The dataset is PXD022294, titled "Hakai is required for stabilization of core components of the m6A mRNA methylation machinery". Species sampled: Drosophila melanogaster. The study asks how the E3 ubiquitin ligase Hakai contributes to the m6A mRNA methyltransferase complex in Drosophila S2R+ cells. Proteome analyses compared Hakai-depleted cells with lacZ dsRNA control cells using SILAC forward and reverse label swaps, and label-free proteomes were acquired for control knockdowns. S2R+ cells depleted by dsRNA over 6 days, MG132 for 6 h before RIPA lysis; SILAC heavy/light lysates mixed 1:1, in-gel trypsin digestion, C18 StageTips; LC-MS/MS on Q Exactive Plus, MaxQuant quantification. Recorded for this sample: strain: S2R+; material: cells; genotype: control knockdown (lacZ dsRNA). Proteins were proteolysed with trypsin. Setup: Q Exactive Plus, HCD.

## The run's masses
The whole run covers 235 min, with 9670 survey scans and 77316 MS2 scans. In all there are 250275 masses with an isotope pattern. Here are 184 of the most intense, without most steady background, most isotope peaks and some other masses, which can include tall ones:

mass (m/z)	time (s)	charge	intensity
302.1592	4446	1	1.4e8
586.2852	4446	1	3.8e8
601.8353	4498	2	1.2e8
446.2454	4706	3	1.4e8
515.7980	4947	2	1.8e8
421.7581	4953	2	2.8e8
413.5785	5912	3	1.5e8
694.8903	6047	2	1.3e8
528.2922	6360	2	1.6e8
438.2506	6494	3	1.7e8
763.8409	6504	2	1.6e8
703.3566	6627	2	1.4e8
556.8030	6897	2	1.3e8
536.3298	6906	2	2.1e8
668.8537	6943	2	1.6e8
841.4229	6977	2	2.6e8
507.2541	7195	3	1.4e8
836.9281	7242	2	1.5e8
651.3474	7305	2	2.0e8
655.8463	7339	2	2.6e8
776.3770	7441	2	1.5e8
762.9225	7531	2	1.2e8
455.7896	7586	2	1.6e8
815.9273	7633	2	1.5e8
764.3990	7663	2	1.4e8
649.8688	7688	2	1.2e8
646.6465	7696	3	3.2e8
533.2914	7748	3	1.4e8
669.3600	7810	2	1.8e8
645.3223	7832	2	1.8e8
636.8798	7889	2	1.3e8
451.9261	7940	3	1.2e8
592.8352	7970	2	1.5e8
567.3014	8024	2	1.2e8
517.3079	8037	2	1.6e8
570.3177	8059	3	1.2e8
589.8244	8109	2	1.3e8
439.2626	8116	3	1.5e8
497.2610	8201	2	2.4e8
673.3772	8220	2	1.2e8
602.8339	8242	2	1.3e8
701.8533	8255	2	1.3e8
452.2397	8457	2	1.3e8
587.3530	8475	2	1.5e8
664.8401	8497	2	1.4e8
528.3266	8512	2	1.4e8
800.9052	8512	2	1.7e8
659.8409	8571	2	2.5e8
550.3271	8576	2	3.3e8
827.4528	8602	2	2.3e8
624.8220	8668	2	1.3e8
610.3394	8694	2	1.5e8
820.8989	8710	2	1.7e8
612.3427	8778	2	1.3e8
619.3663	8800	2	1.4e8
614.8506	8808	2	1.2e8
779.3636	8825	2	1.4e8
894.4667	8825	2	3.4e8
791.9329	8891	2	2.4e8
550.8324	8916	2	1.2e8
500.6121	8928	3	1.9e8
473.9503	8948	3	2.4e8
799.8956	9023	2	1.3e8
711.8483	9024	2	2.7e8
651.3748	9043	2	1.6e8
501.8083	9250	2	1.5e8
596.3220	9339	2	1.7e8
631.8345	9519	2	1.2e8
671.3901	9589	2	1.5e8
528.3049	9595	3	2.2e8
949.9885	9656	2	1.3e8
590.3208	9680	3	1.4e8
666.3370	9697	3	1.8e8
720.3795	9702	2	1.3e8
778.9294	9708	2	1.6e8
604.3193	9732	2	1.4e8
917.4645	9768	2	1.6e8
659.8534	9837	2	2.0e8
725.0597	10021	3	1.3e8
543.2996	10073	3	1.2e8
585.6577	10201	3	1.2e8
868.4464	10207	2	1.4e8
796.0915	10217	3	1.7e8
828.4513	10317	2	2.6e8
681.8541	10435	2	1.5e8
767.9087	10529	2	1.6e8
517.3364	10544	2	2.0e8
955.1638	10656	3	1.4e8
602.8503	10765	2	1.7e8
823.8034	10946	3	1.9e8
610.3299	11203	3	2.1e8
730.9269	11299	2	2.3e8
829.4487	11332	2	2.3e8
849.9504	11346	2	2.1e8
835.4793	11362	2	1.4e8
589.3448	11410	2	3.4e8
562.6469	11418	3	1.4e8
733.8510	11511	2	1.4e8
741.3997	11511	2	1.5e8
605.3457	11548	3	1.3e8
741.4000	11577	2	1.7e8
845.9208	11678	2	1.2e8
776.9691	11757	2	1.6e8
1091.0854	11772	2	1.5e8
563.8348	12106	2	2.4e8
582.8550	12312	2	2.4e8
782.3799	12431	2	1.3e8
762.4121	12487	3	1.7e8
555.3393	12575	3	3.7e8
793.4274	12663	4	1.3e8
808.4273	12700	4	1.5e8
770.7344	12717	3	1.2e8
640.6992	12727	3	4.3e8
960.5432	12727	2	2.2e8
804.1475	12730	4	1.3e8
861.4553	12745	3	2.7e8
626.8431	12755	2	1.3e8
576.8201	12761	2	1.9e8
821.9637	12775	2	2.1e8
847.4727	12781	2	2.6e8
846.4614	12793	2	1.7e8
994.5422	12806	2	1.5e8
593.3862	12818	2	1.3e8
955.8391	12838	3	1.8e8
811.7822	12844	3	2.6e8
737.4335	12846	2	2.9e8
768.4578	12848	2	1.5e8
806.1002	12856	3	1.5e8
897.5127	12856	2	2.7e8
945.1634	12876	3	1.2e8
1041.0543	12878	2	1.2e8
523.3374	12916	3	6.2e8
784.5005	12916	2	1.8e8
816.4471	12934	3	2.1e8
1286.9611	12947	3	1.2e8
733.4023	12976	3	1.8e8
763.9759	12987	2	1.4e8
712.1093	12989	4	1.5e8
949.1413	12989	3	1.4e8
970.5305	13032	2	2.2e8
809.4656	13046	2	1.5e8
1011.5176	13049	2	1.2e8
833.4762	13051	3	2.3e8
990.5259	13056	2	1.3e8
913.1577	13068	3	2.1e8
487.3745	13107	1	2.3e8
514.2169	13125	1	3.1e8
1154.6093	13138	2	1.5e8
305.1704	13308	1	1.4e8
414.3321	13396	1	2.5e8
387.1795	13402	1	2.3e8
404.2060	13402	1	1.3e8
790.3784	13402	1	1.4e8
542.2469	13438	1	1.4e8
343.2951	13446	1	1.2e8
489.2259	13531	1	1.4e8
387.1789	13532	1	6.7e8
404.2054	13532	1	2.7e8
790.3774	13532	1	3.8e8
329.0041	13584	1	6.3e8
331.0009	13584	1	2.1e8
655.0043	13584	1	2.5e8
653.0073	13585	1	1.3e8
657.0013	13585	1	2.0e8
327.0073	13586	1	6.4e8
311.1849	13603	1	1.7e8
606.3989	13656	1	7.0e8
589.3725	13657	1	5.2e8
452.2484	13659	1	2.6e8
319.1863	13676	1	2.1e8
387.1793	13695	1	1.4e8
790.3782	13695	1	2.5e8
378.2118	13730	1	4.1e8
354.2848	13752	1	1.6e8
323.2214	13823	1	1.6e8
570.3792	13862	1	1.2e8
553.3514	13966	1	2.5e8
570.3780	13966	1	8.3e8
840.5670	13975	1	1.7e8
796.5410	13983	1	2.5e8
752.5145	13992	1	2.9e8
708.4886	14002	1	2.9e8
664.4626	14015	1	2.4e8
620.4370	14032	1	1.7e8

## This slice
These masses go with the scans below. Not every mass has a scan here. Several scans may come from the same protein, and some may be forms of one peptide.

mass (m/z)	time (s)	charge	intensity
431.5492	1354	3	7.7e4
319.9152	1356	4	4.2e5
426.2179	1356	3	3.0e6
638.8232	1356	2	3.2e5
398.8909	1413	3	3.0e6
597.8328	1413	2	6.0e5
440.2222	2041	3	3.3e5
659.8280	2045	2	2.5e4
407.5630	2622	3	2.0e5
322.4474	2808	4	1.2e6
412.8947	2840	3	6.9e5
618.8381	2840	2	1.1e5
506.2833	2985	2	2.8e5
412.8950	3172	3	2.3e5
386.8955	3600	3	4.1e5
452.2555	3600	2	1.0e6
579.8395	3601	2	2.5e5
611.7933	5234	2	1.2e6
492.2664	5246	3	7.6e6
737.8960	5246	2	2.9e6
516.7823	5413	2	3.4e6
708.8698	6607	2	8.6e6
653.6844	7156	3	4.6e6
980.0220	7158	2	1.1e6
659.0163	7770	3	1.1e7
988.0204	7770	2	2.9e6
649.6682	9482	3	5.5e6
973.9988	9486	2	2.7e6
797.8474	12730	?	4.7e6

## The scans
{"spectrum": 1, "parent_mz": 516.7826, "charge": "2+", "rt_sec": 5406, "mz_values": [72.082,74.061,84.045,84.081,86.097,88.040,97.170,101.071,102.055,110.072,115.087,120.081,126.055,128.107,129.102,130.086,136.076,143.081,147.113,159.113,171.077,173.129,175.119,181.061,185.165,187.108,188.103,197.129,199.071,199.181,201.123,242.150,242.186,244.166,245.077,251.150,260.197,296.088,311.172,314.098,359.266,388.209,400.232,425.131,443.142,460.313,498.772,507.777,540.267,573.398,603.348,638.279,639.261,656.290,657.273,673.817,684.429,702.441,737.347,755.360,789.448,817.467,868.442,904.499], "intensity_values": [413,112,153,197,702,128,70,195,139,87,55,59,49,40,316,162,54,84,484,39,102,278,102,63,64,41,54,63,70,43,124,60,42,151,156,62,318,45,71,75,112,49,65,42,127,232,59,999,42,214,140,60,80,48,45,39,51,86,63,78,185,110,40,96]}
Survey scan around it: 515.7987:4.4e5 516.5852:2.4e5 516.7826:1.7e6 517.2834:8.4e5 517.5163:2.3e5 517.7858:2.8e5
Peptide call: QSDELTVLK - 99%
From: Nucleoprotein TPR (Mgtor, A1Z8P9)
Ions assigned:
| m/z | ion |
|---|---|
| 507.777 | prec-H2O 2+ |
| 86.097 | imm. L/I |
| 147.113 | y1 |
| 72.082 | imm. V |
| 260.197 | y2 |
| 129.102 | y1-H2O |
| 173.129 | TV-CO internal |
| 460.313 | y4 |
| 573.398 | y5 |
| 84.081 | imm. K-NH3 |
| 101.071 | a1 |
| 130.086 | y1-NH3 |
| 245.077 | DE internal |
| 84.045 | imm. E-H2O |
| 102.055 | imm. E |
| 88.040 | imm. D |
| 443.142 | b4-NH3 |
| 201.123 | TV internal |
| 74.061 | imm. T |
| 359.266 | y3 |
| 817.467 | y7 |
| 904.499 | y8 |
| 702.441 | y6 |
| 755.360 | b7-H2O |
| 314.098 | b3-NH3 |
| 199.071 | b2-NH3 |
| 400.232 | y7-H2O 2+ |
| 188.103 | a2 |
| 684.429 | y6-H2O |
| 656.290 | b6-H2O |
| 657.273 | b6-NH3 |
| 242.186 | y2-H2O |
| 868.442 | b8-H2O |

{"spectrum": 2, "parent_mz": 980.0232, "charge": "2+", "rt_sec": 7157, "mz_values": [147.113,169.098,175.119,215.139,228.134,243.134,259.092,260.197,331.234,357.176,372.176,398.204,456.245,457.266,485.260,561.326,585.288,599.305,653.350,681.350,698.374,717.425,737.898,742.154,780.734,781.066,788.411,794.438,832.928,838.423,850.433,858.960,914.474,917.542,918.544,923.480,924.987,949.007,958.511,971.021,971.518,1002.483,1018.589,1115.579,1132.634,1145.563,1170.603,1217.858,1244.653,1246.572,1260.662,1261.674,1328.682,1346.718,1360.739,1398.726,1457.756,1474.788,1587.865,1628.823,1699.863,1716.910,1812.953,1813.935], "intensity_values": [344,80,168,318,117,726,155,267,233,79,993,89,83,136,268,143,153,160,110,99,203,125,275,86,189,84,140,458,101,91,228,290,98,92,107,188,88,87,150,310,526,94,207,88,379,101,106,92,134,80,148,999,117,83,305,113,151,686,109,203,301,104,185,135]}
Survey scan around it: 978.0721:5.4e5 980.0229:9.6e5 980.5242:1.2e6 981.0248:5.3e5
Peptide call: IEEINVENTSLRTEAIK - 99%
From: Nucleoprotein TPR (Mgtor, A1Z8P9)
Ions assigned:
| m/z | ion |
|---|---|
| 1261.674 | y11 |
| 372.176 | b3 |
| 243.134 | b2 |
| 1474.788 | y13 |
| 971.518 | prec-NH3 2+ |
| 794.438 | y14 2+ |
| 1132.634 | y10 |
| 147.113 | y1 |
| 215.139 | a2 |
| 971.021 | prec-H2O 2+ |
| 1360.739 | y12 |
| 1699.863 | b15 |
| 858.960 | y15 2+ |
| 737.898 | y13 2+ |
| 485.260 | b4 |
| 260.197 | y2 |
| 331.234 | y3 |
| 850.433 | b15 2+ |
| 1018.589 | y9 |
| 698.374 | b6 |
| 1628.823 | b14 |
| 923.480 | y16 2+ |
| 599.305 | b5 |
| 259.092 | EE internal |
| 1457.756 | y13-NH3 |
| 561.326 | y5 |
| 457.266 | a4 |
| 1244.653 | y11-NH3 |
| 717.425 | y6 |
| 228.134 | IN internal |
| 1398.726 | b12 |
| 1587.865 | y14 |
| 918.544 | y8 iso1 |
| 1716.910 | y15 |
| 681.350 | b6-NH3 |
| 914.474 | y16-H2O 2+ |
| 917.542 | y8 |
| 456.245 | EINV internal |
| 357.176 | EIN internal |

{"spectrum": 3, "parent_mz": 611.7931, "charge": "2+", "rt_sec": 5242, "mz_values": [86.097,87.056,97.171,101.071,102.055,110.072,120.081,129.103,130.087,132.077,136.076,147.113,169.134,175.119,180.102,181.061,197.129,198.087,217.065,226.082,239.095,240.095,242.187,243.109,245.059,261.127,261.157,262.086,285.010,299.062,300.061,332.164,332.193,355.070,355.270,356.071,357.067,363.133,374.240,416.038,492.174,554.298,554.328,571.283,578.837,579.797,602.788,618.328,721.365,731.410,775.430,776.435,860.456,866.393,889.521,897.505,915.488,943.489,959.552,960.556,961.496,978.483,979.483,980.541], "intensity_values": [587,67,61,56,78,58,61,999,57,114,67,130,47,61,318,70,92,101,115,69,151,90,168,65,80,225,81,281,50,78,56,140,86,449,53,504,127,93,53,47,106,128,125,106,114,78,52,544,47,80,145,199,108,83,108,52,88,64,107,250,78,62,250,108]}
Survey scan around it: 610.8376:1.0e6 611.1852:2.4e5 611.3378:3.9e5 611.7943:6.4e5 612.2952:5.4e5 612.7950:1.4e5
Peptide call: M[Oxidation]NTEIPM[Oxidation]LNK - 99%
From: Nucleoprotein TPR (Mgtor, A1Z8P9)
Ions assigned:
| m/z | ion |
|---|---|
| 129.103 | y1-H2O |
| 86.097 | imm. L/I |
| 618.328 | y5 |
| 262.086 | b2 |
| 147.113 | y1 |
| 554.328 | y5-CH4SO |
| 860.456 | y7 |
| 492.174 | b4 |
| 198.087 | b2-CH4SO |
| 363.133 | b3 |
| 261.157 | y2 |
| 731.410 | y6 |
| 245.059 | b2-NH3 |
| 961.496 | y8 |
| 102.055 | imm. E |
| 579.797 | prec-CH4SO 2+ |
| 87.056 | imm. N |
| 943.489 | y8-H2O |
| 130.087 | y1-NH3 |
| 374.240 | y3 |
| 602.788 | prec-H2O 2+ |
| 897.505 | y8-CH4SO |

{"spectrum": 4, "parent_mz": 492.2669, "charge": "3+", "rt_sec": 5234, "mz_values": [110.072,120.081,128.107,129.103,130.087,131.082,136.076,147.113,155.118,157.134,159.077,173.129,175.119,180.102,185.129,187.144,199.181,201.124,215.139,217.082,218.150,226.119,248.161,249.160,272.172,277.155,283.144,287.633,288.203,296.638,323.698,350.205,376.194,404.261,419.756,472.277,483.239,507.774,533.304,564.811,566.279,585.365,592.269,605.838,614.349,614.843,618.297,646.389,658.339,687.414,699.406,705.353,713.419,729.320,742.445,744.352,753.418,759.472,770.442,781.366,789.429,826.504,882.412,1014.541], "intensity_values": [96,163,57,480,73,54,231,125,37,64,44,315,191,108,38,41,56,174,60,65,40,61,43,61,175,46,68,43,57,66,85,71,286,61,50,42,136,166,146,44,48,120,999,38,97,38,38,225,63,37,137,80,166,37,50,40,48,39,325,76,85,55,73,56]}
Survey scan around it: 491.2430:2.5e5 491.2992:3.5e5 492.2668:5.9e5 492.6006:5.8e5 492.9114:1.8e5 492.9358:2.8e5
Peptide call: KIETLNAITDSNR - 99%
From: Nucleoprotein TPR (Mgtor, A1Z8P9)
Ions assigned:
| m/z | ion |
|---|---|
| 592.269 | y5 |
| 770.442 | b7 |
| 376.194 | y3 |
| 175.119 | y1 |
| 699.406 | b6 |
| 585.365 | b5 |
| 705.353 | y6 |
| 350.205 | b6 2+ |
| 296.638 | y5 2+ |
| 742.445 | a7 |
| 753.418 | b7-NH3 |
| 287.633 | y5-H2O 2+ |
| 472.277 | b4 |
Probably co-isolated: VGLKSEVILETKR (3+), giving y3 404.261, y4 533.304, b6 614.349, y5 646.389, b7 713.419, y6 759.472, b8 826.504

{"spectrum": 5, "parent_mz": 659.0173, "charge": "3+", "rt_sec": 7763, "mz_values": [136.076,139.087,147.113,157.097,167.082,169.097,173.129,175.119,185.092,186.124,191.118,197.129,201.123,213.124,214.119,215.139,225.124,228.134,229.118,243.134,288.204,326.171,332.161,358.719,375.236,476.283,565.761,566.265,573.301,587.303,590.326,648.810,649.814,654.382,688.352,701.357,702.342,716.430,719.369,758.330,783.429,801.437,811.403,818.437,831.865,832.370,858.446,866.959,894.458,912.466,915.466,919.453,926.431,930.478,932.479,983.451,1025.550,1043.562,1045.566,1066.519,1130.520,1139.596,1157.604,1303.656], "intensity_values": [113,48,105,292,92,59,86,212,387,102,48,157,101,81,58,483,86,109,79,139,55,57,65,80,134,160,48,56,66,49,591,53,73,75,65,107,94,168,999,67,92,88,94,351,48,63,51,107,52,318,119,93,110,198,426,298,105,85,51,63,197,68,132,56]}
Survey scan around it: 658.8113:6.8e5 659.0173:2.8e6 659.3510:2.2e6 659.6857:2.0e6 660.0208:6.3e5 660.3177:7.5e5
Peptide call: ELTSKIEEINVENTSLR - 99%
From: Nucleoprotein TPR (Mgtor, A1Z8P9)
Ions assigned:
| m/z | ion |
|---|---|
| 719.369 | y6 |
| 590.326 | y5 |
| 215.139 | a2 |
| 932.479 | y8 |
| 818.437 | y7 |
| 912.466 | b8-H2O |
| 175.119 | y1 |
| 930.478 | b8 |
| 476.283 | y4 |
| 243.134 | b2 |
| 375.236 | y3 |
| 1157.604 | b10 |
| 228.134 | IN internal |
| 866.959 | y15 2+ |
| 701.357 | y6-H2O |
| 1025.550 | b9-H2O |
| 186.124 | NV-CO internal |
| 201.123 | SL internal |
| 702.342 | y6-NH3 |
| 783.429 | b7-H2O |
| 801.437 | b7 |
| 225.124 | b2-H2O |
| 173.129 | SL-CO internal |
| 1043.562 | b9 |
| 229.118 | VE internal |
| 654.382 | b6-H2O |
| 1139.596 | b10-H2O |
| 573.301 | y5-NH3 |
| 214.119 | NV internal |
| 326.171 | b3-H2O |
| 1303.656 | y11 |
| 288.204 | y2 |
| 858.446 | y15-NH3 2+ |
| 1045.566 | y9 |

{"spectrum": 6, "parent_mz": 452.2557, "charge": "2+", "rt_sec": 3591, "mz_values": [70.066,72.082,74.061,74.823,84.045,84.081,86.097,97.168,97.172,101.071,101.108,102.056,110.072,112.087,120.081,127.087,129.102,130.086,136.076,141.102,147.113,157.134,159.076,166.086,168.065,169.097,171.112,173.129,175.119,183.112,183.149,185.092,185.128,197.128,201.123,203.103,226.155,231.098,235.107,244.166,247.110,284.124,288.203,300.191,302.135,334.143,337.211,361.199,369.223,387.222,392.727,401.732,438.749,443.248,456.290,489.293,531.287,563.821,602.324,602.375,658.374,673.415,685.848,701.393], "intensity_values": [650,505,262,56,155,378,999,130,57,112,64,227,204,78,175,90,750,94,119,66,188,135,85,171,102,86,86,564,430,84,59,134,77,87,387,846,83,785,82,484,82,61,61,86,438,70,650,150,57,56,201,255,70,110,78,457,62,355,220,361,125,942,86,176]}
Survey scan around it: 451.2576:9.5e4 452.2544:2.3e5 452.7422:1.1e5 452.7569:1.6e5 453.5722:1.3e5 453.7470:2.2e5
Peptide call: TEAIKWR - 99%
From: Nucleoprotein TPR (Mgtor, A1Z8P9)
Ions assigned:
| m/z | ion |
|---|---|
| 86.097 | imm. L/I |
| 673.415 | y5 |
| 203.103 | a2 |
| 231.098 | b2 |
| 337.211 | y5 2+ |
| 489.293 | y3 |
| 302.135 | b3 |
| 175.119 | y1 |
| 84.081 | imm. K-NH3 |
| 602.375 | y4 |
| 74.061 | a1 |
| 401.732 | y6 2+ |
| 102.056 | imm. E |
| 392.727 | y6-H2O 2+ |
| 84.045 | imm. E-H2O |
| 361.199 | y2 |
| 157.134 | AI-CO internal |
| 443.248 | prec-H2O 2+ |
| 112.087 | imm. R-NH3 |
| 185.128 | AI internal |
| 101.108 | imm. K |
| 284.124 | b3-H2O |

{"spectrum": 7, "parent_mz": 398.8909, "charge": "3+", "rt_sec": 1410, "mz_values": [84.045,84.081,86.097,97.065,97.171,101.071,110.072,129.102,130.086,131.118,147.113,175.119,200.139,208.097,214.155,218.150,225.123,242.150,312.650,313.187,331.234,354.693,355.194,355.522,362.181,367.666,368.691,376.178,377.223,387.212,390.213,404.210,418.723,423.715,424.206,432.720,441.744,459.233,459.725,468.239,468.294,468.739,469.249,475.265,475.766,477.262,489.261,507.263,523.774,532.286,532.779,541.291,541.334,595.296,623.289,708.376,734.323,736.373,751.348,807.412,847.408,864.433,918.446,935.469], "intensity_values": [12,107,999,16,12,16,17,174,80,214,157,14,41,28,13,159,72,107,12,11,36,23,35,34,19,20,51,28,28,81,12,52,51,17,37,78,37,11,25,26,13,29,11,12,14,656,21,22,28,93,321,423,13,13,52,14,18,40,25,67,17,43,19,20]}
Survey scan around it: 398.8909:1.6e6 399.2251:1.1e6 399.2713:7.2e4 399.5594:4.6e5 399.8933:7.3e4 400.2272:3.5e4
Peptide call: LQAEREHLAK - 99%
From: Nucleoprotein TPR (Mgtor, A1Z8P9)
Ions assigned:
| m/z | ion |
|---|---|
| 86.097 | imm. L/I |
| 477.262 | y8 2+ |
| 541.291 | y9 2+ |
| 532.779 | y9-NH3 2+ |
| 129.102 | y1-H2O |
| 218.150 | y2 |
| 147.113 | y1 |
| 84.081 | imm. K-NH3 |
| 242.150 | b2 |
| 532.286 | y9-H2O 2+ |
| 130.086 | y1-NH3 |
| 432.720 | b7 2+ |
| 225.123 | b2-NH3 |
| 864.433 | b7 |
| 200.139 | y2-H2O |
| 441.744 | y7 2+ |
| 424.206 | b7-NH3 2+ |
| 331.234 | y3 |
| 377.223 | y6 2+ |
| 489.261 | b8 2+ |
| 110.072 | imm. H |
| 847.408 | b7-NH3 |
| 423.715 | b7-H2O 2+ |
| 101.071 | imm. Q |
| 214.155 | a2 |
| 468.294 | y4 |
| 84.045 | imm. E-H2O |
| 313.187 | b3 |

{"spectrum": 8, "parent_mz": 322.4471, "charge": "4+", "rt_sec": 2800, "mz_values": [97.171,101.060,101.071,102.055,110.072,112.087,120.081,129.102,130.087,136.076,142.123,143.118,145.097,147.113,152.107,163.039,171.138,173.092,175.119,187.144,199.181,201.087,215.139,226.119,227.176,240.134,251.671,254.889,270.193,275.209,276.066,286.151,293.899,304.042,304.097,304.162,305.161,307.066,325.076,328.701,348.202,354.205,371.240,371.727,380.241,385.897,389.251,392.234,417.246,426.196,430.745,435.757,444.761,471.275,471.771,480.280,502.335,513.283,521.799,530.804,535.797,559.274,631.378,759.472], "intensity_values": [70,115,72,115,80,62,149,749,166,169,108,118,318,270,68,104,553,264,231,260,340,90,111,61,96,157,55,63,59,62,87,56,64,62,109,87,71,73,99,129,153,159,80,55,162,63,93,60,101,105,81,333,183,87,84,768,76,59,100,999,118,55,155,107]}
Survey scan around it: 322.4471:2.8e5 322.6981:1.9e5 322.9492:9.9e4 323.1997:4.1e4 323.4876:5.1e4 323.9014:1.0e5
Peptide call: LLTAEKELNKK - 99%
From: Nucleoprotein TPR (Mgtor, A1Z8P9)
Ions assigned:
| m/z | ion |
|---|---|
| 530.804 | y9 2+ |
| 480.280 | y8 2+ |
| 129.102 | y1-H2O |
| 199.181 | a2 |
| 435.757 | y7-H2O 2+ |
| 145.097 | TA-CO internal |
| 147.113 | y1 |
| 173.092 | TA internal |
| 187.144 | LT-CO internal |
| 444.761 | y7 2+ |
| 130.087 | y1-NH3 |
| 380.241 | y6 2+ |
| 354.205 | y9 3+ |
| 631.378 | y5 |
| 328.701 | b6 2+ |
| 102.055 | imm. E |
| 215.139 | LT internal |
| 759.472 | y6 |
| 521.799 | y9-H2O 2+ |
| 227.176 | b2 |
| 389.251 | y3 |
| 201.087 | AE internal |
| 471.275 | y8-H2O 2+ |
| 471.771 | y8-NH3 2+ |
| 371.240 | y3-H2O |
| 502.335 | y4 |
| 275.209 | y2 |
| 371.727 | y6-NH3 2+ |
| 251.671 | y4 2+ |

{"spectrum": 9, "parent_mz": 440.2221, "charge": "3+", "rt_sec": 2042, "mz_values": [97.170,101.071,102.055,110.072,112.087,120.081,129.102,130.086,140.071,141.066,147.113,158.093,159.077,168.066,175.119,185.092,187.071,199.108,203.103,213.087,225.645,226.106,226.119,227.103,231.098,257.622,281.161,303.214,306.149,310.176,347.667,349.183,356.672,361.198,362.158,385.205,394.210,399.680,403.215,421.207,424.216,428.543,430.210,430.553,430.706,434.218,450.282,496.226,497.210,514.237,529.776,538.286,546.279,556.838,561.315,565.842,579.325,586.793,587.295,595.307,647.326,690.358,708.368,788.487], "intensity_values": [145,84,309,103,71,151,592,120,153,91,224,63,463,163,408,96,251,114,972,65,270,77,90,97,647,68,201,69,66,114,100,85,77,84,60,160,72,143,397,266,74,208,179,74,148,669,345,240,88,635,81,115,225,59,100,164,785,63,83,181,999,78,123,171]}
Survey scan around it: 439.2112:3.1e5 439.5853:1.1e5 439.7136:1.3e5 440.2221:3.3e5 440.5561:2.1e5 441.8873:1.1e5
Peptide call: [Acetyl]-SNRNPEEFKR - 90%
From: Nucleoprotein TPR (Mgtor, A1Z8P9)
Ions assigned:
| m/z | ion |
|---|---|
| 579.325 | y4 |
| 434.218 | prec-H2O 3+ |
| 514.237 | b4 |
| 175.119 | y1 |
| 403.215 | y6 2+ |
| 450.282 | y3 |
| 102.055 | a1 |
| 225.645 | y3 2+ |
| 496.226 | b4-H2O |
| 281.161 | y4-H2O 2+ |
| 595.307 | y9 2+ |
| 120.081 | imm. F |
| 708.368 | y5 |
| 538.286 | y8 2+ |
| 199.108 | PE-CO internal |
| 561.315 | y4-H2O |
| 227.103 | PE internal |
| 497.210 | b4-NH3 |
| 587.295 | y9-NH3 2+ iso1 |
| 529.776 | y8-NH3 2+ |
| 690.358 | y5-H2O |
| 394.210 | y6-H2O 2+ |
| 112.087 | imm. R-NH3 |
| 303.214 | y2 |
| 257.622 | b4 2+ |
| 306.149 | b5 2+ |
| 158.093 | y1-NH3 |
| 586.793 | y9-NH3 2+ |
| 362.158 | b6-NH3 2+ |

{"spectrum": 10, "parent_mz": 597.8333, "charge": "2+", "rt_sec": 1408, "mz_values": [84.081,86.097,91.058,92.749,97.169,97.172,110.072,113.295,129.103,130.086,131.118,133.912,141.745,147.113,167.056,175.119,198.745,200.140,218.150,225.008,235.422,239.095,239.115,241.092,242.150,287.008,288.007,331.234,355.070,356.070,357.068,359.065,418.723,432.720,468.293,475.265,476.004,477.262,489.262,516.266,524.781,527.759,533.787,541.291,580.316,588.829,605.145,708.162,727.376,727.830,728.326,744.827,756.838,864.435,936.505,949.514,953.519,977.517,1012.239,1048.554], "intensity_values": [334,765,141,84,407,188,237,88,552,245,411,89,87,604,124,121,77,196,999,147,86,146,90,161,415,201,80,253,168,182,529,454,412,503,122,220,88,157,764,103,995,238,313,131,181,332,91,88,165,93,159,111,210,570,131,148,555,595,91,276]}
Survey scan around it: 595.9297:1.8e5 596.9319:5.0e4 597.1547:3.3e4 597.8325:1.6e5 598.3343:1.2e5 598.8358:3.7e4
Same neutral mass as scan 7, in a different charge state and at about the same time. Recurring here: that scan's b7 2+, b8 2+, y1, y2, y3, y4, y8 2+ and y9 2+.
Peptide call: LQAEREHLAK - 99%
From: Nucleoprotein TPR (Mgtor, A1Z8P9)
Ions assigned:
| m/z | ion |
|---|---|
| 218.150 | y2 |
| 524.781 | b9 2+ |
| 86.097 | imm. L/I |
| 489.262 | b8 2+ |
| 147.113 | y1 |
| 977.517 | b8 |
| 864.435 | b7 |
| 953.519 | y8 |
| 129.103 | y1-H2O |
| 432.720 | b7 2+ |
| 242.150 | b2 |
| 84.081 | imm. K-NH3 |
| 588.829 | prec-H2O 2+ |
| 1048.554 | b9 |
| 331.234 | y3 |
| 130.086 | y1-NH3 |
| 110.072 | imm. H |
| 200.140 | y2-H2O |
| 580.316 | b5-H2O |
| 727.376 | b6 |
| 477.262 | y8 2+ |
| 541.291 | y9 2+ |
| 468.293 | y4 |
| 516.266 | b9-NH3 2+ |

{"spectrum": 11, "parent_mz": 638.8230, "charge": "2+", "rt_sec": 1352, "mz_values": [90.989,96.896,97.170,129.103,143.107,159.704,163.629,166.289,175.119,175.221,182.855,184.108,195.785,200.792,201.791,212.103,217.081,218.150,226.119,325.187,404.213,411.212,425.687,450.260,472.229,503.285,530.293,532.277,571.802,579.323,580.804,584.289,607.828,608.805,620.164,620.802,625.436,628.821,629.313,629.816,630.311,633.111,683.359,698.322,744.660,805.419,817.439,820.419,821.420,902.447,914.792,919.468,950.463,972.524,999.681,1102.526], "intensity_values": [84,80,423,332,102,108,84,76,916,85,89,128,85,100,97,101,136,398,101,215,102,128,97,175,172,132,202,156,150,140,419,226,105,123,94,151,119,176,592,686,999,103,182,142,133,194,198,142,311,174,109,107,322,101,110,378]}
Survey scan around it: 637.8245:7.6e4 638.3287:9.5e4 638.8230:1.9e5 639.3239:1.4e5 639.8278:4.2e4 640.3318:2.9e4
Compared with scan 9, the neutral mass is about 42.01 Da lighter. The peaks in common include that scan's y1 and y4. Shifted by that mass: that scan's b4 to 472.229.
Peptide call: SNRNPEEFKR - 90%
From: Nucleoprotein TPR (Mgtor, A1Z8P9)
Ions assigned:
| m/z | ion |
|---|---|
| 630.311 | prec-NH3 2+ |
| 175.119 | y1 |
| 629.816 | prec-H2O 2+ |
| 1102.526 | b9 |
| 805.419 | y6 |
| 902.447 | y7-NH3 |
| 472.229 | b4 |
| 698.322 | b6 |
| 579.323 | y4 |
| 919.468 | y7 |

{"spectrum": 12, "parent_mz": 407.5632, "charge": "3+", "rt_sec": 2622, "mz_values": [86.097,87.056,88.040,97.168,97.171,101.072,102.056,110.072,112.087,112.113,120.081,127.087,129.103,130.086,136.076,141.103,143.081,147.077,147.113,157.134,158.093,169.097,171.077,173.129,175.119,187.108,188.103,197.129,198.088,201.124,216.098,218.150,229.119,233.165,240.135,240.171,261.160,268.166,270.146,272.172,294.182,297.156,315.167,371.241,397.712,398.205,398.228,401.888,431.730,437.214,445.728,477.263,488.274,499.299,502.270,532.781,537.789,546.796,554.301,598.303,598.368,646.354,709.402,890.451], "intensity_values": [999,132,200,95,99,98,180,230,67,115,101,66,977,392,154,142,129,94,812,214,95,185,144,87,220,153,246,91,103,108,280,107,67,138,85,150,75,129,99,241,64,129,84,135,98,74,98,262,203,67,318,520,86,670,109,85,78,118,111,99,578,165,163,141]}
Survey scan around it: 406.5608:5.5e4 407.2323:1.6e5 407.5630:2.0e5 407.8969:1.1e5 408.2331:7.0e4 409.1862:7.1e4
Peptide call: [Delta:H(2)C(2)]-LQAEREHLAK - 35%
From: Nucleoprotein TPR (Mgtor, A1Z8P9), if the peptide is right
Ions assigned:
| m/z | ion |
|---|---|
| 86.097 | imm. L/I |
| 129.103 | y1-H2O |
| 147.113 | y1 |
| 477.263 | y8 2+ |
| 130.086 | y1-NH3 |
| 445.728 | b7 2+ |
| 401.888 | prec-NH3 3+ |
| 110.072 | imm. H |
| 102.056 | imm. E |
| 240.171 | a2 |
| 890.451 | b7 |
| 268.166 | b2 |
| 112.113 | a1 |
| 502.270 | b8 2+ |
| 201.124 | y2-NH3 |
| 218.150 | y2 |
| 101.072 | imm. Q |
| 532.781 | y9-NH3 2+ |
| 537.789 | b9 2+ |
| 437.214 | b7-NH3 2+ |
| 112.087 | imm. R-NH3 |

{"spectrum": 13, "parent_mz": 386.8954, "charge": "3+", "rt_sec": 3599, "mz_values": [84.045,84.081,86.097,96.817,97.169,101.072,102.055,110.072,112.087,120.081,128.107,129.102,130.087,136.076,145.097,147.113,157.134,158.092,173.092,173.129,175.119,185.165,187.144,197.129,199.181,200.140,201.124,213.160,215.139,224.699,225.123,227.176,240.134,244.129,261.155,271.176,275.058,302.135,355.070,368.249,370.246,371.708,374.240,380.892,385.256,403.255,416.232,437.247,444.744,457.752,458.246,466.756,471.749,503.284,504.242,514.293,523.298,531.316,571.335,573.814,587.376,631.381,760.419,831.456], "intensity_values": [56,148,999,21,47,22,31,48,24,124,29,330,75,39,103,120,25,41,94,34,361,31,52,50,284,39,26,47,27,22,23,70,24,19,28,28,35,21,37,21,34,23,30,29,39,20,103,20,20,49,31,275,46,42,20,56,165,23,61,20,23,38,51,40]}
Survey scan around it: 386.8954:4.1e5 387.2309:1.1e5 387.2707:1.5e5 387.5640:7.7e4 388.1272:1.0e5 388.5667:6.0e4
Relative to scan 8, the neutral mass is about 128.09 Da lighter. Recurring here: scan 8's b2 and y1. Shifted by that mass, divided by the ion's charge: that scan's y3 to 261.155 (y2 here), y4 to 374.240 (y3 here), y5 to 503.284 (y4 here), y6 to 631.381 (y5 here), y8 2+ to 416.232 (y7 2+ here).
Peptide call: LLTAEKELNK - 99%
From: Nucleoprotein TPR (Mgtor, A1Z8P9)
Ions assigned:
| m/z | ion |
|---|---|
| 86.097 | imm. L/I |
| 129.102 | y1-H2O |
| 199.181 | a2 |
| 466.756 | y8 2+ |
| 523.298 | y9 2+ |
| 84.081 | imm. K-NH3 |
| 147.113 | y1 |
| 145.097 | TA-CO internal |
| 416.232 | y7 2+ |
| 173.092 | TA internal |
| 130.087 | y1-NH3 |
| 227.176 | b2 |
| 84.045 | imm. E-H2O |
| 514.293 | y9-H2O 2+ |
| 187.144 | LT-CO internal |
| 760.419 | y6 |
| 197.129 | LT-H2O internal |
| 457.752 | y8-H2O 2+ |
| 503.284 | y4 |
| 831.456 | y7 |
| 631.381 | y5 |
| 102.055 | imm. E |
| 458.246 | y8-NH3 2+ |
| 374.240 | y3 |
| 380.892 | prec-H2O 3+ |
| 261.155 | y2 |
| 215.139 | LT internal |
| 371.708 | y6-H2O 2+ |
| 302.135 | TAE internal |
| 244.129 | y2-NH3 |

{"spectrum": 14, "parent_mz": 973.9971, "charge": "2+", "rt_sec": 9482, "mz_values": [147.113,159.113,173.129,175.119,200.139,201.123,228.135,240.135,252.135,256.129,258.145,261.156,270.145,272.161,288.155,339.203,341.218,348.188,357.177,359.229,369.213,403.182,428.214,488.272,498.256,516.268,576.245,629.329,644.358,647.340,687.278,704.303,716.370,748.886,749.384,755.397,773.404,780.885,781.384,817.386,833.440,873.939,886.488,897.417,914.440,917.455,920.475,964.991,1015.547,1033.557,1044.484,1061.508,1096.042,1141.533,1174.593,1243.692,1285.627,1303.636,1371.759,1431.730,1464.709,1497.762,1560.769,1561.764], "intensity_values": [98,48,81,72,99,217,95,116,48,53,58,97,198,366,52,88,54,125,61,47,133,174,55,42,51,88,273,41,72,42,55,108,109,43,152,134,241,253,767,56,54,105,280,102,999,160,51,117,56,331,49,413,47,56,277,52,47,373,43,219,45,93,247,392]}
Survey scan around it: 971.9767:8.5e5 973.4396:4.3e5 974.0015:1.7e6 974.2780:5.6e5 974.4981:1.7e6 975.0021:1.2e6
Peptide call: ISSVEKELFPLQC[Nethylmaleimide]SNK - 99%
From: Nucleoprotein TPR (Mgtor, A1Z8P9)
Ions assigned:
| m/z | ion |
|---|---|
| 914.440 | y7 |
| 1061.508 | y8 |
| 1561.764 | y12 iso1 |
| 1303.636 | y10 |
| 1033.557 | b9 |
| 886.488 | b8 |
| 1174.593 | y9 |
| 576.245 | y4 |
| 780.885 | y12 2+ |
| 1560.769 | y12 |
| 773.404 | b7 |
| 1431.730 | y11 |
| 201.123 | b2 |
| 270.145 | b3-H2O |
| 403.182 | SSVE internal |
| 917.455 | y15 2+ |
| 755.397 | b7-H2O |
| 369.213 | b4-H2O |
| 348.188 | y3 |
| 964.991 | prec-H2O 2+ |
| 240.135 | EK-H2O internal |
| 716.370 | y11 2+ |
| 704.303 | y5 |
| 873.939 | y14 2+ |
| 897.417 | y7-NH3 |
| 147.113 | y1 |
| 261.156 | y2 |
| 339.203 | PLQ internal |
| 516.268 | b5 |
| 173.129 | a2 |
| 644.358 | b6 |
| 258.145 | EK internal |
| 1015.547 | b9-H2O |
| 817.386 | y6 |
| 687.278 | y5-NH3 |
| 288.155 | b3 |
| 1243.692 | b11 |
| 498.256 | b5-H2O |
| 1044.484 | y8-NH3 |
| 1285.627 | y10-H2O |
| 1371.759 | b12 |
| 488.272 | a5 |

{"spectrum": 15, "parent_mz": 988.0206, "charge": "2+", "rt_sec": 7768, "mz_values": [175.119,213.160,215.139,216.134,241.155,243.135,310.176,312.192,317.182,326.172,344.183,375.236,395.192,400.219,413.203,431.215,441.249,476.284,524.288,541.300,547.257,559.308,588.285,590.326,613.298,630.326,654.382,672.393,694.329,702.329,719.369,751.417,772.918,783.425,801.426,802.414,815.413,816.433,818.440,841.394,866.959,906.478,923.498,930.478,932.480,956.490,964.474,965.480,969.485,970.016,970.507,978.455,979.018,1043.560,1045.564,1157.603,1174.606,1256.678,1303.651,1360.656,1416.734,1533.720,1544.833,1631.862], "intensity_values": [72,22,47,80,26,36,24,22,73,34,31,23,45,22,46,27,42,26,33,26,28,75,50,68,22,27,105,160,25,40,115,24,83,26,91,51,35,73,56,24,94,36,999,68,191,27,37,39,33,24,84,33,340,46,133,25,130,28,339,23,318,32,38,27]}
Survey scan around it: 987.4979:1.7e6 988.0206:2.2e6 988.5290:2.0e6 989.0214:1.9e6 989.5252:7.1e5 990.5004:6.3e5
The same neutral mass as scan 5, in a different charge state and at about the same time. The peaks in common include that scan's y4, y5, y6, y7, y8, y9, y11 and y15 2+.
Peptide call: ELTSKIEEINVENTSLR - 99%
From: Nucleoprotein TPR (Mgtor, A1Z8P9)
Ions assigned:
| m/z | ion |
|---|---|
| 923.498 | y16 2+ |
| 979.018 | prec-H2O 2+ |
| 1303.651 | y11 |
| 1416.734 | y12 |
| 932.480 | y8 |
| 672.393 | b6 |
| 1045.564 | y9 |
| 1174.606 | y10 |
| 719.369 | y6 |
| 654.382 | b6-H2O |
| 866.959 | y15 2+ |
| 772.918 | y13 2+ |
| 216.134 | SK internal |
| 559.308 | b5 |
| 317.182 | TSK internal |
| 816.433 | y14 2+ |
| 175.119 | y1 |
| 590.326 | y5 |
| 930.478 | b8 |
| 818.440 | y7 |
| 215.139 | a2 |
| 413.203 | b4-H2O |
| 1043.560 | b9 |
| 1544.833 | y13 |
| 243.135 | b2 |
| 326.172 | b3-H2O |
| 344.183 | b3 |
| 1256.678 | b11 |
| 431.215 | b4 |
| 1631.862 | y14 |
| 541.300 | b5-H2O |
| 476.284 | y4 |
| 783.425 | b7-H2O |
| 1157.603 | b10 |
| 375.236 | y3 |

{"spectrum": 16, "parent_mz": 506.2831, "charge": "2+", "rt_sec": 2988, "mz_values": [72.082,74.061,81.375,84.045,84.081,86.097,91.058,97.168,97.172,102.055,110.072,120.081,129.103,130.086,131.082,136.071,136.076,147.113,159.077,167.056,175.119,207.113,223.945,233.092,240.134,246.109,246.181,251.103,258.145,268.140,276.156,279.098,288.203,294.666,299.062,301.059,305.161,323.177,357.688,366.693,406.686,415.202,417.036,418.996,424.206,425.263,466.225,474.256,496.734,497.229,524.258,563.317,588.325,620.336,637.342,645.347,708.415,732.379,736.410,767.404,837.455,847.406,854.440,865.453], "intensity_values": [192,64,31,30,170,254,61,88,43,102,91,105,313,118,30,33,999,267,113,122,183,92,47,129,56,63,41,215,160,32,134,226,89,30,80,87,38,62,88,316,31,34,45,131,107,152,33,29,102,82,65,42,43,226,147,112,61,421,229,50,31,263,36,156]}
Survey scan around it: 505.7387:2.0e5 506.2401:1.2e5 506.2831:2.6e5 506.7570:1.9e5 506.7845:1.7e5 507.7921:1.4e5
Peptide call: [Gln->pyro-Glu]-QRANALVEK - 99%
From: Nucleoprotein TPR (Mgtor, A1Z8P9)
Ions assigned:
| m/z | ion |
|---|---|
| 129.103 | y1-H2O |
| 147.113 | y1 |
| 86.097 | imm. L/I |
| 736.410 | b7 |
| 72.082 | imm. V |
| 84.081 | imm. K-NH3 |
| 258.145 | y2-H2O |
| 865.453 | b8 |
| 637.342 | b6 |
| 276.156 | y2 |
| 130.086 | y1-NH3 |
| 102.055 | imm. E |
| 524.258 | b5 |
| 708.415 | a7 |
| 268.140 | b2 |
| 837.455 | a8 |
| 84.045 | a1 |
Probably co-isolated: YDSGYHLR (2+), giving y1 175.119, b2 279.098, y2 288.203, y3 425.263, y4 588.325, y5 645.347, y6 732.379, y7 847.406

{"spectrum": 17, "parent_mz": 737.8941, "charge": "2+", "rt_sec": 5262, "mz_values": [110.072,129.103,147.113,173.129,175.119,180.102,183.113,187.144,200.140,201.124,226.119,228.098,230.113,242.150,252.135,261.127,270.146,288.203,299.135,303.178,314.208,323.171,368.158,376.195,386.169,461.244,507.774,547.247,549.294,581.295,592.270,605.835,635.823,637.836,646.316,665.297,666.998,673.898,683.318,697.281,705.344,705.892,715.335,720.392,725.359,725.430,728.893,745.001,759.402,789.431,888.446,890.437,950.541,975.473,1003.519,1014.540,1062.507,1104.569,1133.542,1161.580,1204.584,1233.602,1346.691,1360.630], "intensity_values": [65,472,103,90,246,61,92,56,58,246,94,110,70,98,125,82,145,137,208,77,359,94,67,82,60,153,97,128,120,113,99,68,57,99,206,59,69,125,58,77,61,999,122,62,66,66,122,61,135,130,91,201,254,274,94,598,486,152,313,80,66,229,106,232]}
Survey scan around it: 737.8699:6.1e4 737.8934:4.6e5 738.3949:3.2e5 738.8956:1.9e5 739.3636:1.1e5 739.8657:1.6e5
Same neutral mass as scan 4, in a different charge state and at about the same time. Shared peaks include scan 4's y1, y3 and y5.
Peptide call: KIETLNAITDSNR - 90%
From: Nucleoprotein TPR (Mgtor, A1Z8P9)
Ions assigned:
| m/z | ion |
|---|---|
| 175.119 | y1 |
| 1233.602 | y11 |
| 890.437 | y8 |
| 1104.569 | y10 |
| 728.893 | prec-H2O 2+ |
| 1346.691 | y12 |
| 592.270 | y5 |
| 1003.519 | y9 |
| 376.195 | y3 |

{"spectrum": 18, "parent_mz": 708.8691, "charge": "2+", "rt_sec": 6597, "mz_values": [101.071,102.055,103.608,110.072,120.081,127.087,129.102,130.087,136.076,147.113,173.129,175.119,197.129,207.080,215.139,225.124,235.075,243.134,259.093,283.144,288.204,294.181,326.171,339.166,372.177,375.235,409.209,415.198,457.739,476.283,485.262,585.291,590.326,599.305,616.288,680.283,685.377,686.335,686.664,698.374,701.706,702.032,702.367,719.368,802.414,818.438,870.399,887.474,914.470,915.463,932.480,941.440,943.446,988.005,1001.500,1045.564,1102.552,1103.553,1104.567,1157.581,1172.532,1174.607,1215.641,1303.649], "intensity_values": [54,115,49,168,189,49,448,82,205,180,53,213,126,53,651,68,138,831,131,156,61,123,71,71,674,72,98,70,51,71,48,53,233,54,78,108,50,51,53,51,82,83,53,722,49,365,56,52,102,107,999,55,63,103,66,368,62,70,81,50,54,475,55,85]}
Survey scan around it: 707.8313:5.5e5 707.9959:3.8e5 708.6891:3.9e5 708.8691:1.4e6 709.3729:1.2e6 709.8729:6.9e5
Against scan 2, this peptide measures about 542.31 Da lighter. Recurring here: scan 2's b2, b3, b4, b5 and b6. Moved by the same mass: that scan's y6 to 175.119 (y1 here), y8 to 375.235 (y3 here), y9 to 476.283 (y4 here), y10 to 590.326 (y5 here), y11 to 719.368 (y6 here).
Peptide call: IEEINVENTSLR - 99%
From: Nucleoprotein TPR (Mgtor, A1Z8P9)
Ions assigned:
| m/z | ion |
|---|---|
| 932.480 | y8 |
| 243.134 | b2 |
| 719.368 | y6 |
| 372.177 | b3 |
| 215.139 | a2 |
| 1174.607 | y10 |
| 1045.564 | y9 |
| 818.438 | y7 |
| 590.326 | y5 |
| 175.119 | y1 |
| 259.093 | EE internal |
| 102.055 | imm. E |
| 915.463 | y8-NH3 |
| 914.470 | y8-H2O |
| 1303.649 | y11 |
| 375.235 | y3 |
| 476.283 | y4 |
| 225.124 | b2-H2O |
| 288.204 | y2 |
| 599.305 | b5 |
| 698.374 | b6 |
| 457.739 | y8-H2O 2+ |
| 1157.581 | y10-NH3 |
| 485.262 | b4 |

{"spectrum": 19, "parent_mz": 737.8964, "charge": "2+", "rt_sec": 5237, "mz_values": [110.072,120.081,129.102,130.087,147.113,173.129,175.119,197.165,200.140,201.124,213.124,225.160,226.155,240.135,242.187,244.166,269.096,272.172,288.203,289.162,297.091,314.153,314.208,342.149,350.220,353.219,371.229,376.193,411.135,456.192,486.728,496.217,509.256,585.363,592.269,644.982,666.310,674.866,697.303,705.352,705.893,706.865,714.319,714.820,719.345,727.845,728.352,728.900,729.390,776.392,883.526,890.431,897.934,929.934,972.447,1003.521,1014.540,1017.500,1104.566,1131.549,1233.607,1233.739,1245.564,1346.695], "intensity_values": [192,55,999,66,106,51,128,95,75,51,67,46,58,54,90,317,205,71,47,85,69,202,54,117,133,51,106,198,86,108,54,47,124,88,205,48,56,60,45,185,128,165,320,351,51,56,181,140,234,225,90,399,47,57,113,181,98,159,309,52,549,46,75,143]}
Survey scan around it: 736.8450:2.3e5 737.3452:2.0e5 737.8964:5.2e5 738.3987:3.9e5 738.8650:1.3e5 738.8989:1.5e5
Same neutral mass as scan 4, at another charge and at about the same time. The peaks in common include that scan's b5, y1, y3, y5 and y6.
Peptide call: KIETLNAITDSNR - 99%
From: Nucleoprotein TPR (Mgtor, A1Z8P9)
Ions assigned:
| m/z | ion |
|---|---|
| 1233.607 | y11 |
| 890.431 | y8 |
| 1104.566 | y10 |
| 729.390 | prec-NH3 2+ |
| 776.392 | y7 |
| 592.269 | y5 |
| 376.193 | y3 |
| 705.352 | y6 |
| 1003.521 | y9 |
| 1346.695 | y12 |
| 175.119 | y1 |
| 371.229 | b3 |
| 242.187 | b2 |
| 883.526 | b8 |
| 585.363 | b5 |
| 289.162 | y2 |
| 353.219 | b3-H2O |
| 225.160 | b2-NH3 |

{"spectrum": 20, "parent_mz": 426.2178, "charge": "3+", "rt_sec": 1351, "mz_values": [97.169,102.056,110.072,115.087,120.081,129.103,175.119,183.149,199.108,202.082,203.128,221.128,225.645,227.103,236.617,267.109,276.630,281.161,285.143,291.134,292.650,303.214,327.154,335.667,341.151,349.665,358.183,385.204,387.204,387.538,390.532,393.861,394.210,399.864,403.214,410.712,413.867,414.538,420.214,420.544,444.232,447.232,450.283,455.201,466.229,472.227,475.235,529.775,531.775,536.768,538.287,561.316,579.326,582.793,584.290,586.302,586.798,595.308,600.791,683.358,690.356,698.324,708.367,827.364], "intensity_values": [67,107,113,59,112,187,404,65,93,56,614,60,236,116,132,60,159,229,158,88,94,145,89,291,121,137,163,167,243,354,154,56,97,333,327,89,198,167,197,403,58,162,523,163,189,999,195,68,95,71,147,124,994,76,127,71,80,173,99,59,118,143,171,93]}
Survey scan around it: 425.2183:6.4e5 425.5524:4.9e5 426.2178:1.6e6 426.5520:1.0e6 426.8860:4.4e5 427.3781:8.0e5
Same neutral mass as scan 11, at another charge and at about the same time. The peaks in common include that scan's b4, b6, y1 and y4.
Peptide call: SNRNPEEFKR - 99%
From: Nucleoprotein TPR (Mgtor, A1Z8P9)
Ions assigned:
| m/z | ion |
|---|---|
| 472.227 | b4 |
| 579.326 | y4 |
| 450.283 | y3 |
| 175.119 | y1 |
| 420.544 | prec-NH3 3+ |
| 403.214 | y6 2+ |
| 225.645 | y3 2+ |
| 281.161 | y4-H2O 2+ |
| 420.214 | prec-H2O 3+ |
| 595.308 | y9 2+ |
| 708.367 | y5 |
| 455.201 | b4-NH3 |
| 358.183 | b3 |
| 276.630 | b5-NH3 2+ |
| 285.143 | b5 2+ |
| 538.287 | y8 2+ |
| 303.214 | y2 |
| 698.324 | b6 |
| 349.665 | b6 2+ |
| 236.617 | b4 2+ |
| 561.316 | y4-H2O |
| 690.356 | y5-H2O |
| 227.103 | PE internal |
| 120.081 | imm. F |
| 102.056 | imm. E |
| 394.210 | y6-H2O 2+ |
| 827.364 | b7 |
| 199.108 | PE-CO internal |
| 586.798 | y9-NH3 2+ |
| 586.302 | y9-H2O 2+ |
| 529.775 | y8-NH3 2+ |
| 444.232 | a4 |
| 202.082 | b2 |

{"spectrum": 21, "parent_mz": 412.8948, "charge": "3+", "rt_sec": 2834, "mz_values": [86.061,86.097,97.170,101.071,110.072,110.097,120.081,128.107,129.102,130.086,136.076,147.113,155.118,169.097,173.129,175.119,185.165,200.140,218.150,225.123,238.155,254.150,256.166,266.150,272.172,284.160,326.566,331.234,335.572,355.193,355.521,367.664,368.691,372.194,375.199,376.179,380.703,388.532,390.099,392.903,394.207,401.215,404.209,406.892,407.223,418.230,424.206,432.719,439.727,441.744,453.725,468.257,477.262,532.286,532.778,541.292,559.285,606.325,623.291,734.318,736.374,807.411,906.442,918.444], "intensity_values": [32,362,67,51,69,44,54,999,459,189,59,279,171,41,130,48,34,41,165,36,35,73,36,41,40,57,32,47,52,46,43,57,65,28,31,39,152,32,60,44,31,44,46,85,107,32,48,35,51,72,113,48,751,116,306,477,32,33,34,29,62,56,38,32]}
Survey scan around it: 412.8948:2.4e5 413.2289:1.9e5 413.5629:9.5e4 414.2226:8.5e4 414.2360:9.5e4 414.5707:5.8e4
Relative to scan 10, the neutral mass is about 42.01 Da heavier. Recurring here: that scan's y1, y2, y3, y8 2+ and y9 2+. Moved by the same mass, divided by the ion's charge: scan 10's b2 to 284.160, b7 to 906.442, b7 2+ to 453.725.
Peptide call: [Acetyl]-LQAEREHLAK - 90%
From: Nucleoprotein TPR (Mgtor, A1Z8P9)
Ions assigned:
| m/z | ion |
|---|---|
| 128.107 | a1 |
| 477.262 | y8 2+ |
| 541.292 | y9 2+ |
| 129.102 | y1-H2O |
| 86.097 | imm. L/I |
| 532.778 | y9-NH3 2+ |
| 147.113 | y1 |
| 130.086 | y1-NH3 |
| 218.150 | y2 |
| 532.286 | y9-H2O 2+ |
| 453.725 | b7 2+ |
| 407.223 | prec-NH3 3+ |
| 406.892 | prec-H2O 3+ |
| 441.744 | y7 2+ |
| 110.072 | imm. H |
| 284.160 | b2 |
| 101.071 | imm. Q |
| 468.257 | y8-H2O 2+ |
| 331.234 | y3 |
| 355.193 | b3 |
| 200.140 | y2-H2O |
| 266.150 | b2-H2O |
| 906.442 | b7 |
| 256.166 | a2 |

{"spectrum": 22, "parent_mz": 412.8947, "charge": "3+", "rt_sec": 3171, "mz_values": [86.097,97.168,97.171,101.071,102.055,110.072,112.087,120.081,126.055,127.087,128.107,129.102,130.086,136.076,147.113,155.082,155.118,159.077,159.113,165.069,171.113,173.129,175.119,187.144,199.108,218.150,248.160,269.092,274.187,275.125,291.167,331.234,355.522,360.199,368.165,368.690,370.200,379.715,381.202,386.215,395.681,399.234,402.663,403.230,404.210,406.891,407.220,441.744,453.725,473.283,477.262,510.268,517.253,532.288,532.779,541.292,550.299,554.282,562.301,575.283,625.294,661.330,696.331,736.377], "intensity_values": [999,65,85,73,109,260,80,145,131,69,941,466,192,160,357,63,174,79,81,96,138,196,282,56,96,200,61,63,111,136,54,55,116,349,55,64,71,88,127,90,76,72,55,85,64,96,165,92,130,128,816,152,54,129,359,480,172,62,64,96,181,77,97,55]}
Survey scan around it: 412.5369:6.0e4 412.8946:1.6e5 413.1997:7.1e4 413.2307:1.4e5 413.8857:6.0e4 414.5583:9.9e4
The same precursor as scan 21, but 6 min later. Shared peaks include that scan's b7 2+, y1, y2, y3, y7 2+, y8 2+ and y9 2+.
Peptide call: [Acetyl]-LQAEREHLAK - 90%
From: Nucleoprotein TPR (Mgtor, A1Z8P9)
Ions assigned:
| m/z | ion |
|---|---|
| 86.097 | imm. L/I |
| 128.107 | a1 |
| 477.262 | y8 2+ |
| 541.292 | y9 2+ |
| 129.102 | y1-H2O |
| 532.779 | y9-NH3 2+ |
| 147.113 | y1 |
| 110.072 | imm. H |
| 218.150 | y2 |
| 130.086 | y1-NH3 |
| 407.220 | prec-NH3 3+ |
| 510.268 | b8 2+ |
| 453.725 | b7 2+ |
| 532.288 | y9-H2O 2+ |
| 102.055 | imm. E |
| 406.891 | prec-H2O 3+ |
| 441.744 | y7 2+ |
| 112.087 | imm. R-NH3 |
| 101.071 | imm. Q |
| 331.234 | y3 |

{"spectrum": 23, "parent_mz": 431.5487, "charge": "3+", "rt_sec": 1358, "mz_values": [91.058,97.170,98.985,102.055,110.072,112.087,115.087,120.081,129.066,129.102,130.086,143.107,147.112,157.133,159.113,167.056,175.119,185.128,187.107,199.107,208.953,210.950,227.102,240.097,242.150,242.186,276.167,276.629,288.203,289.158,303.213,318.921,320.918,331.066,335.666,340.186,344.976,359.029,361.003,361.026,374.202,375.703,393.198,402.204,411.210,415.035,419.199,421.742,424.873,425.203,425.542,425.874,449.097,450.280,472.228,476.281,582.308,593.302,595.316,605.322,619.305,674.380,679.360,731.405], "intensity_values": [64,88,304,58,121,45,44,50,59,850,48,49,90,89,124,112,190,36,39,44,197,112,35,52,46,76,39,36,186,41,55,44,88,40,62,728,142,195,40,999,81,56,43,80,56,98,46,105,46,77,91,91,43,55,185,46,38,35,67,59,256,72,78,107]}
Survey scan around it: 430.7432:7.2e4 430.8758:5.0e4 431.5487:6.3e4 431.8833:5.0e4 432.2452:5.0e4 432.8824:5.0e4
Peptide call: SNRNP[Oxidation]EEFKR - 30%
From: Nucleoprotein TPR (Mgtor, A1Z8P9), if the peptide is right
Ions assigned:
| m/z | ion |
|---|---|
| 175.119 | y1 |
| 472.228 | b4 |
| 425.874 | prec-NH3 3+ |
| 425.542 | prec-H2O 3+ |
| 402.204 | y6-H2O 2+ |
| 102.055 | imm. E |
| 411.210 | y6 2+ |
| 303.213 | y2 |
| 450.280 | y3 |
| 120.081 | imm. F |
| 112.087 | imm. R-NH3 |

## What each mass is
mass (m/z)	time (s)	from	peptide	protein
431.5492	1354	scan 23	SNRNP[Oxidation]EEFKR (only a guess)	Mgtor, if the peptide is right
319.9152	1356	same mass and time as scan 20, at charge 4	SNRNPEEFKR	Mgtor
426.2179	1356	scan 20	SNRNPEEFKR	Mgtor
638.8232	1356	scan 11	SNRNPEEFKR	Mgtor
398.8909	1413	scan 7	LQAEREHLAK	Mgtor
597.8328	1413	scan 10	LQAEREHLAK	Mgtor
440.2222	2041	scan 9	[Acetyl]-SNRNPEEFKR	Mgtor
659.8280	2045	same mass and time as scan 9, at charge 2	[Acetyl]-SNRNPEEFKR	Mgtor
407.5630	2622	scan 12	[Delta:H(2)C(2)]-LQAEREHLAK (only a guess)	Mgtor, if the peptide is right
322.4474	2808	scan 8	LLTAEKELNKK	Mgtor
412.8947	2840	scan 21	[Acetyl]-LQAEREHLAK	Mgtor
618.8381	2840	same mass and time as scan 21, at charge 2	[Acetyl]-LQAEREHLAK	Mgtor
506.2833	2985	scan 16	[Gln->pyro-Glu]-QRANALVEK	Mgtor
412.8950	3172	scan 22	[Acetyl]-LQAEREHLAK	Mgtor
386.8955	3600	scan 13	LLTAEKELNK	Mgtor
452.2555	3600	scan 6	TEAIKWR	Mgtor
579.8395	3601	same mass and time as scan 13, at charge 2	LLTAEKELNK	Mgtor
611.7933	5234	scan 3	M[Oxidation]NTEIPM[Oxidation]LNK	Mgtor
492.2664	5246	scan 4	KIETLNAITDSNR	Mgtor
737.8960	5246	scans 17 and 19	KIETLNAITDSNR	Mgtor
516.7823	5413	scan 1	QSDELTVLK	Mgtor
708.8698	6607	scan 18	IEEINVENTSLR	Mgtor
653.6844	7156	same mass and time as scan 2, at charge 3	IEEINVENTSLRTEAIK	Mgtor
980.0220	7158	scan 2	IEEINVENTSLRTEAIK	Mgtor
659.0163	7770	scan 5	ELTSKIEEINVENTSLR	Mgtor
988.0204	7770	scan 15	ELTSKIEEINVENTSLR	Mgtor
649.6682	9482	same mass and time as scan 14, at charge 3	ISSVEKELFPLQC[Nethylmaleimide]SNK	Mgtor
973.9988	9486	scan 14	ISSVEKELFPLQC[Nethylmaleimide]SNK	Mgtor
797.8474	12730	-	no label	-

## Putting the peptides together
- Scans 1, 2, 3, 4, 5, 6, 7, 8, 9, 10, 11, 13, 14, 15, 16, 17, 18, 19, 20, 21 and 22: 13 peptides of Nucleoprotein TPR (Mgtor, A1Z8P9). These scans cover residues 1273-1285, 1305-1393 and 1396-1405 of its 2346 residues. Scans 12 and 23 may belong here too.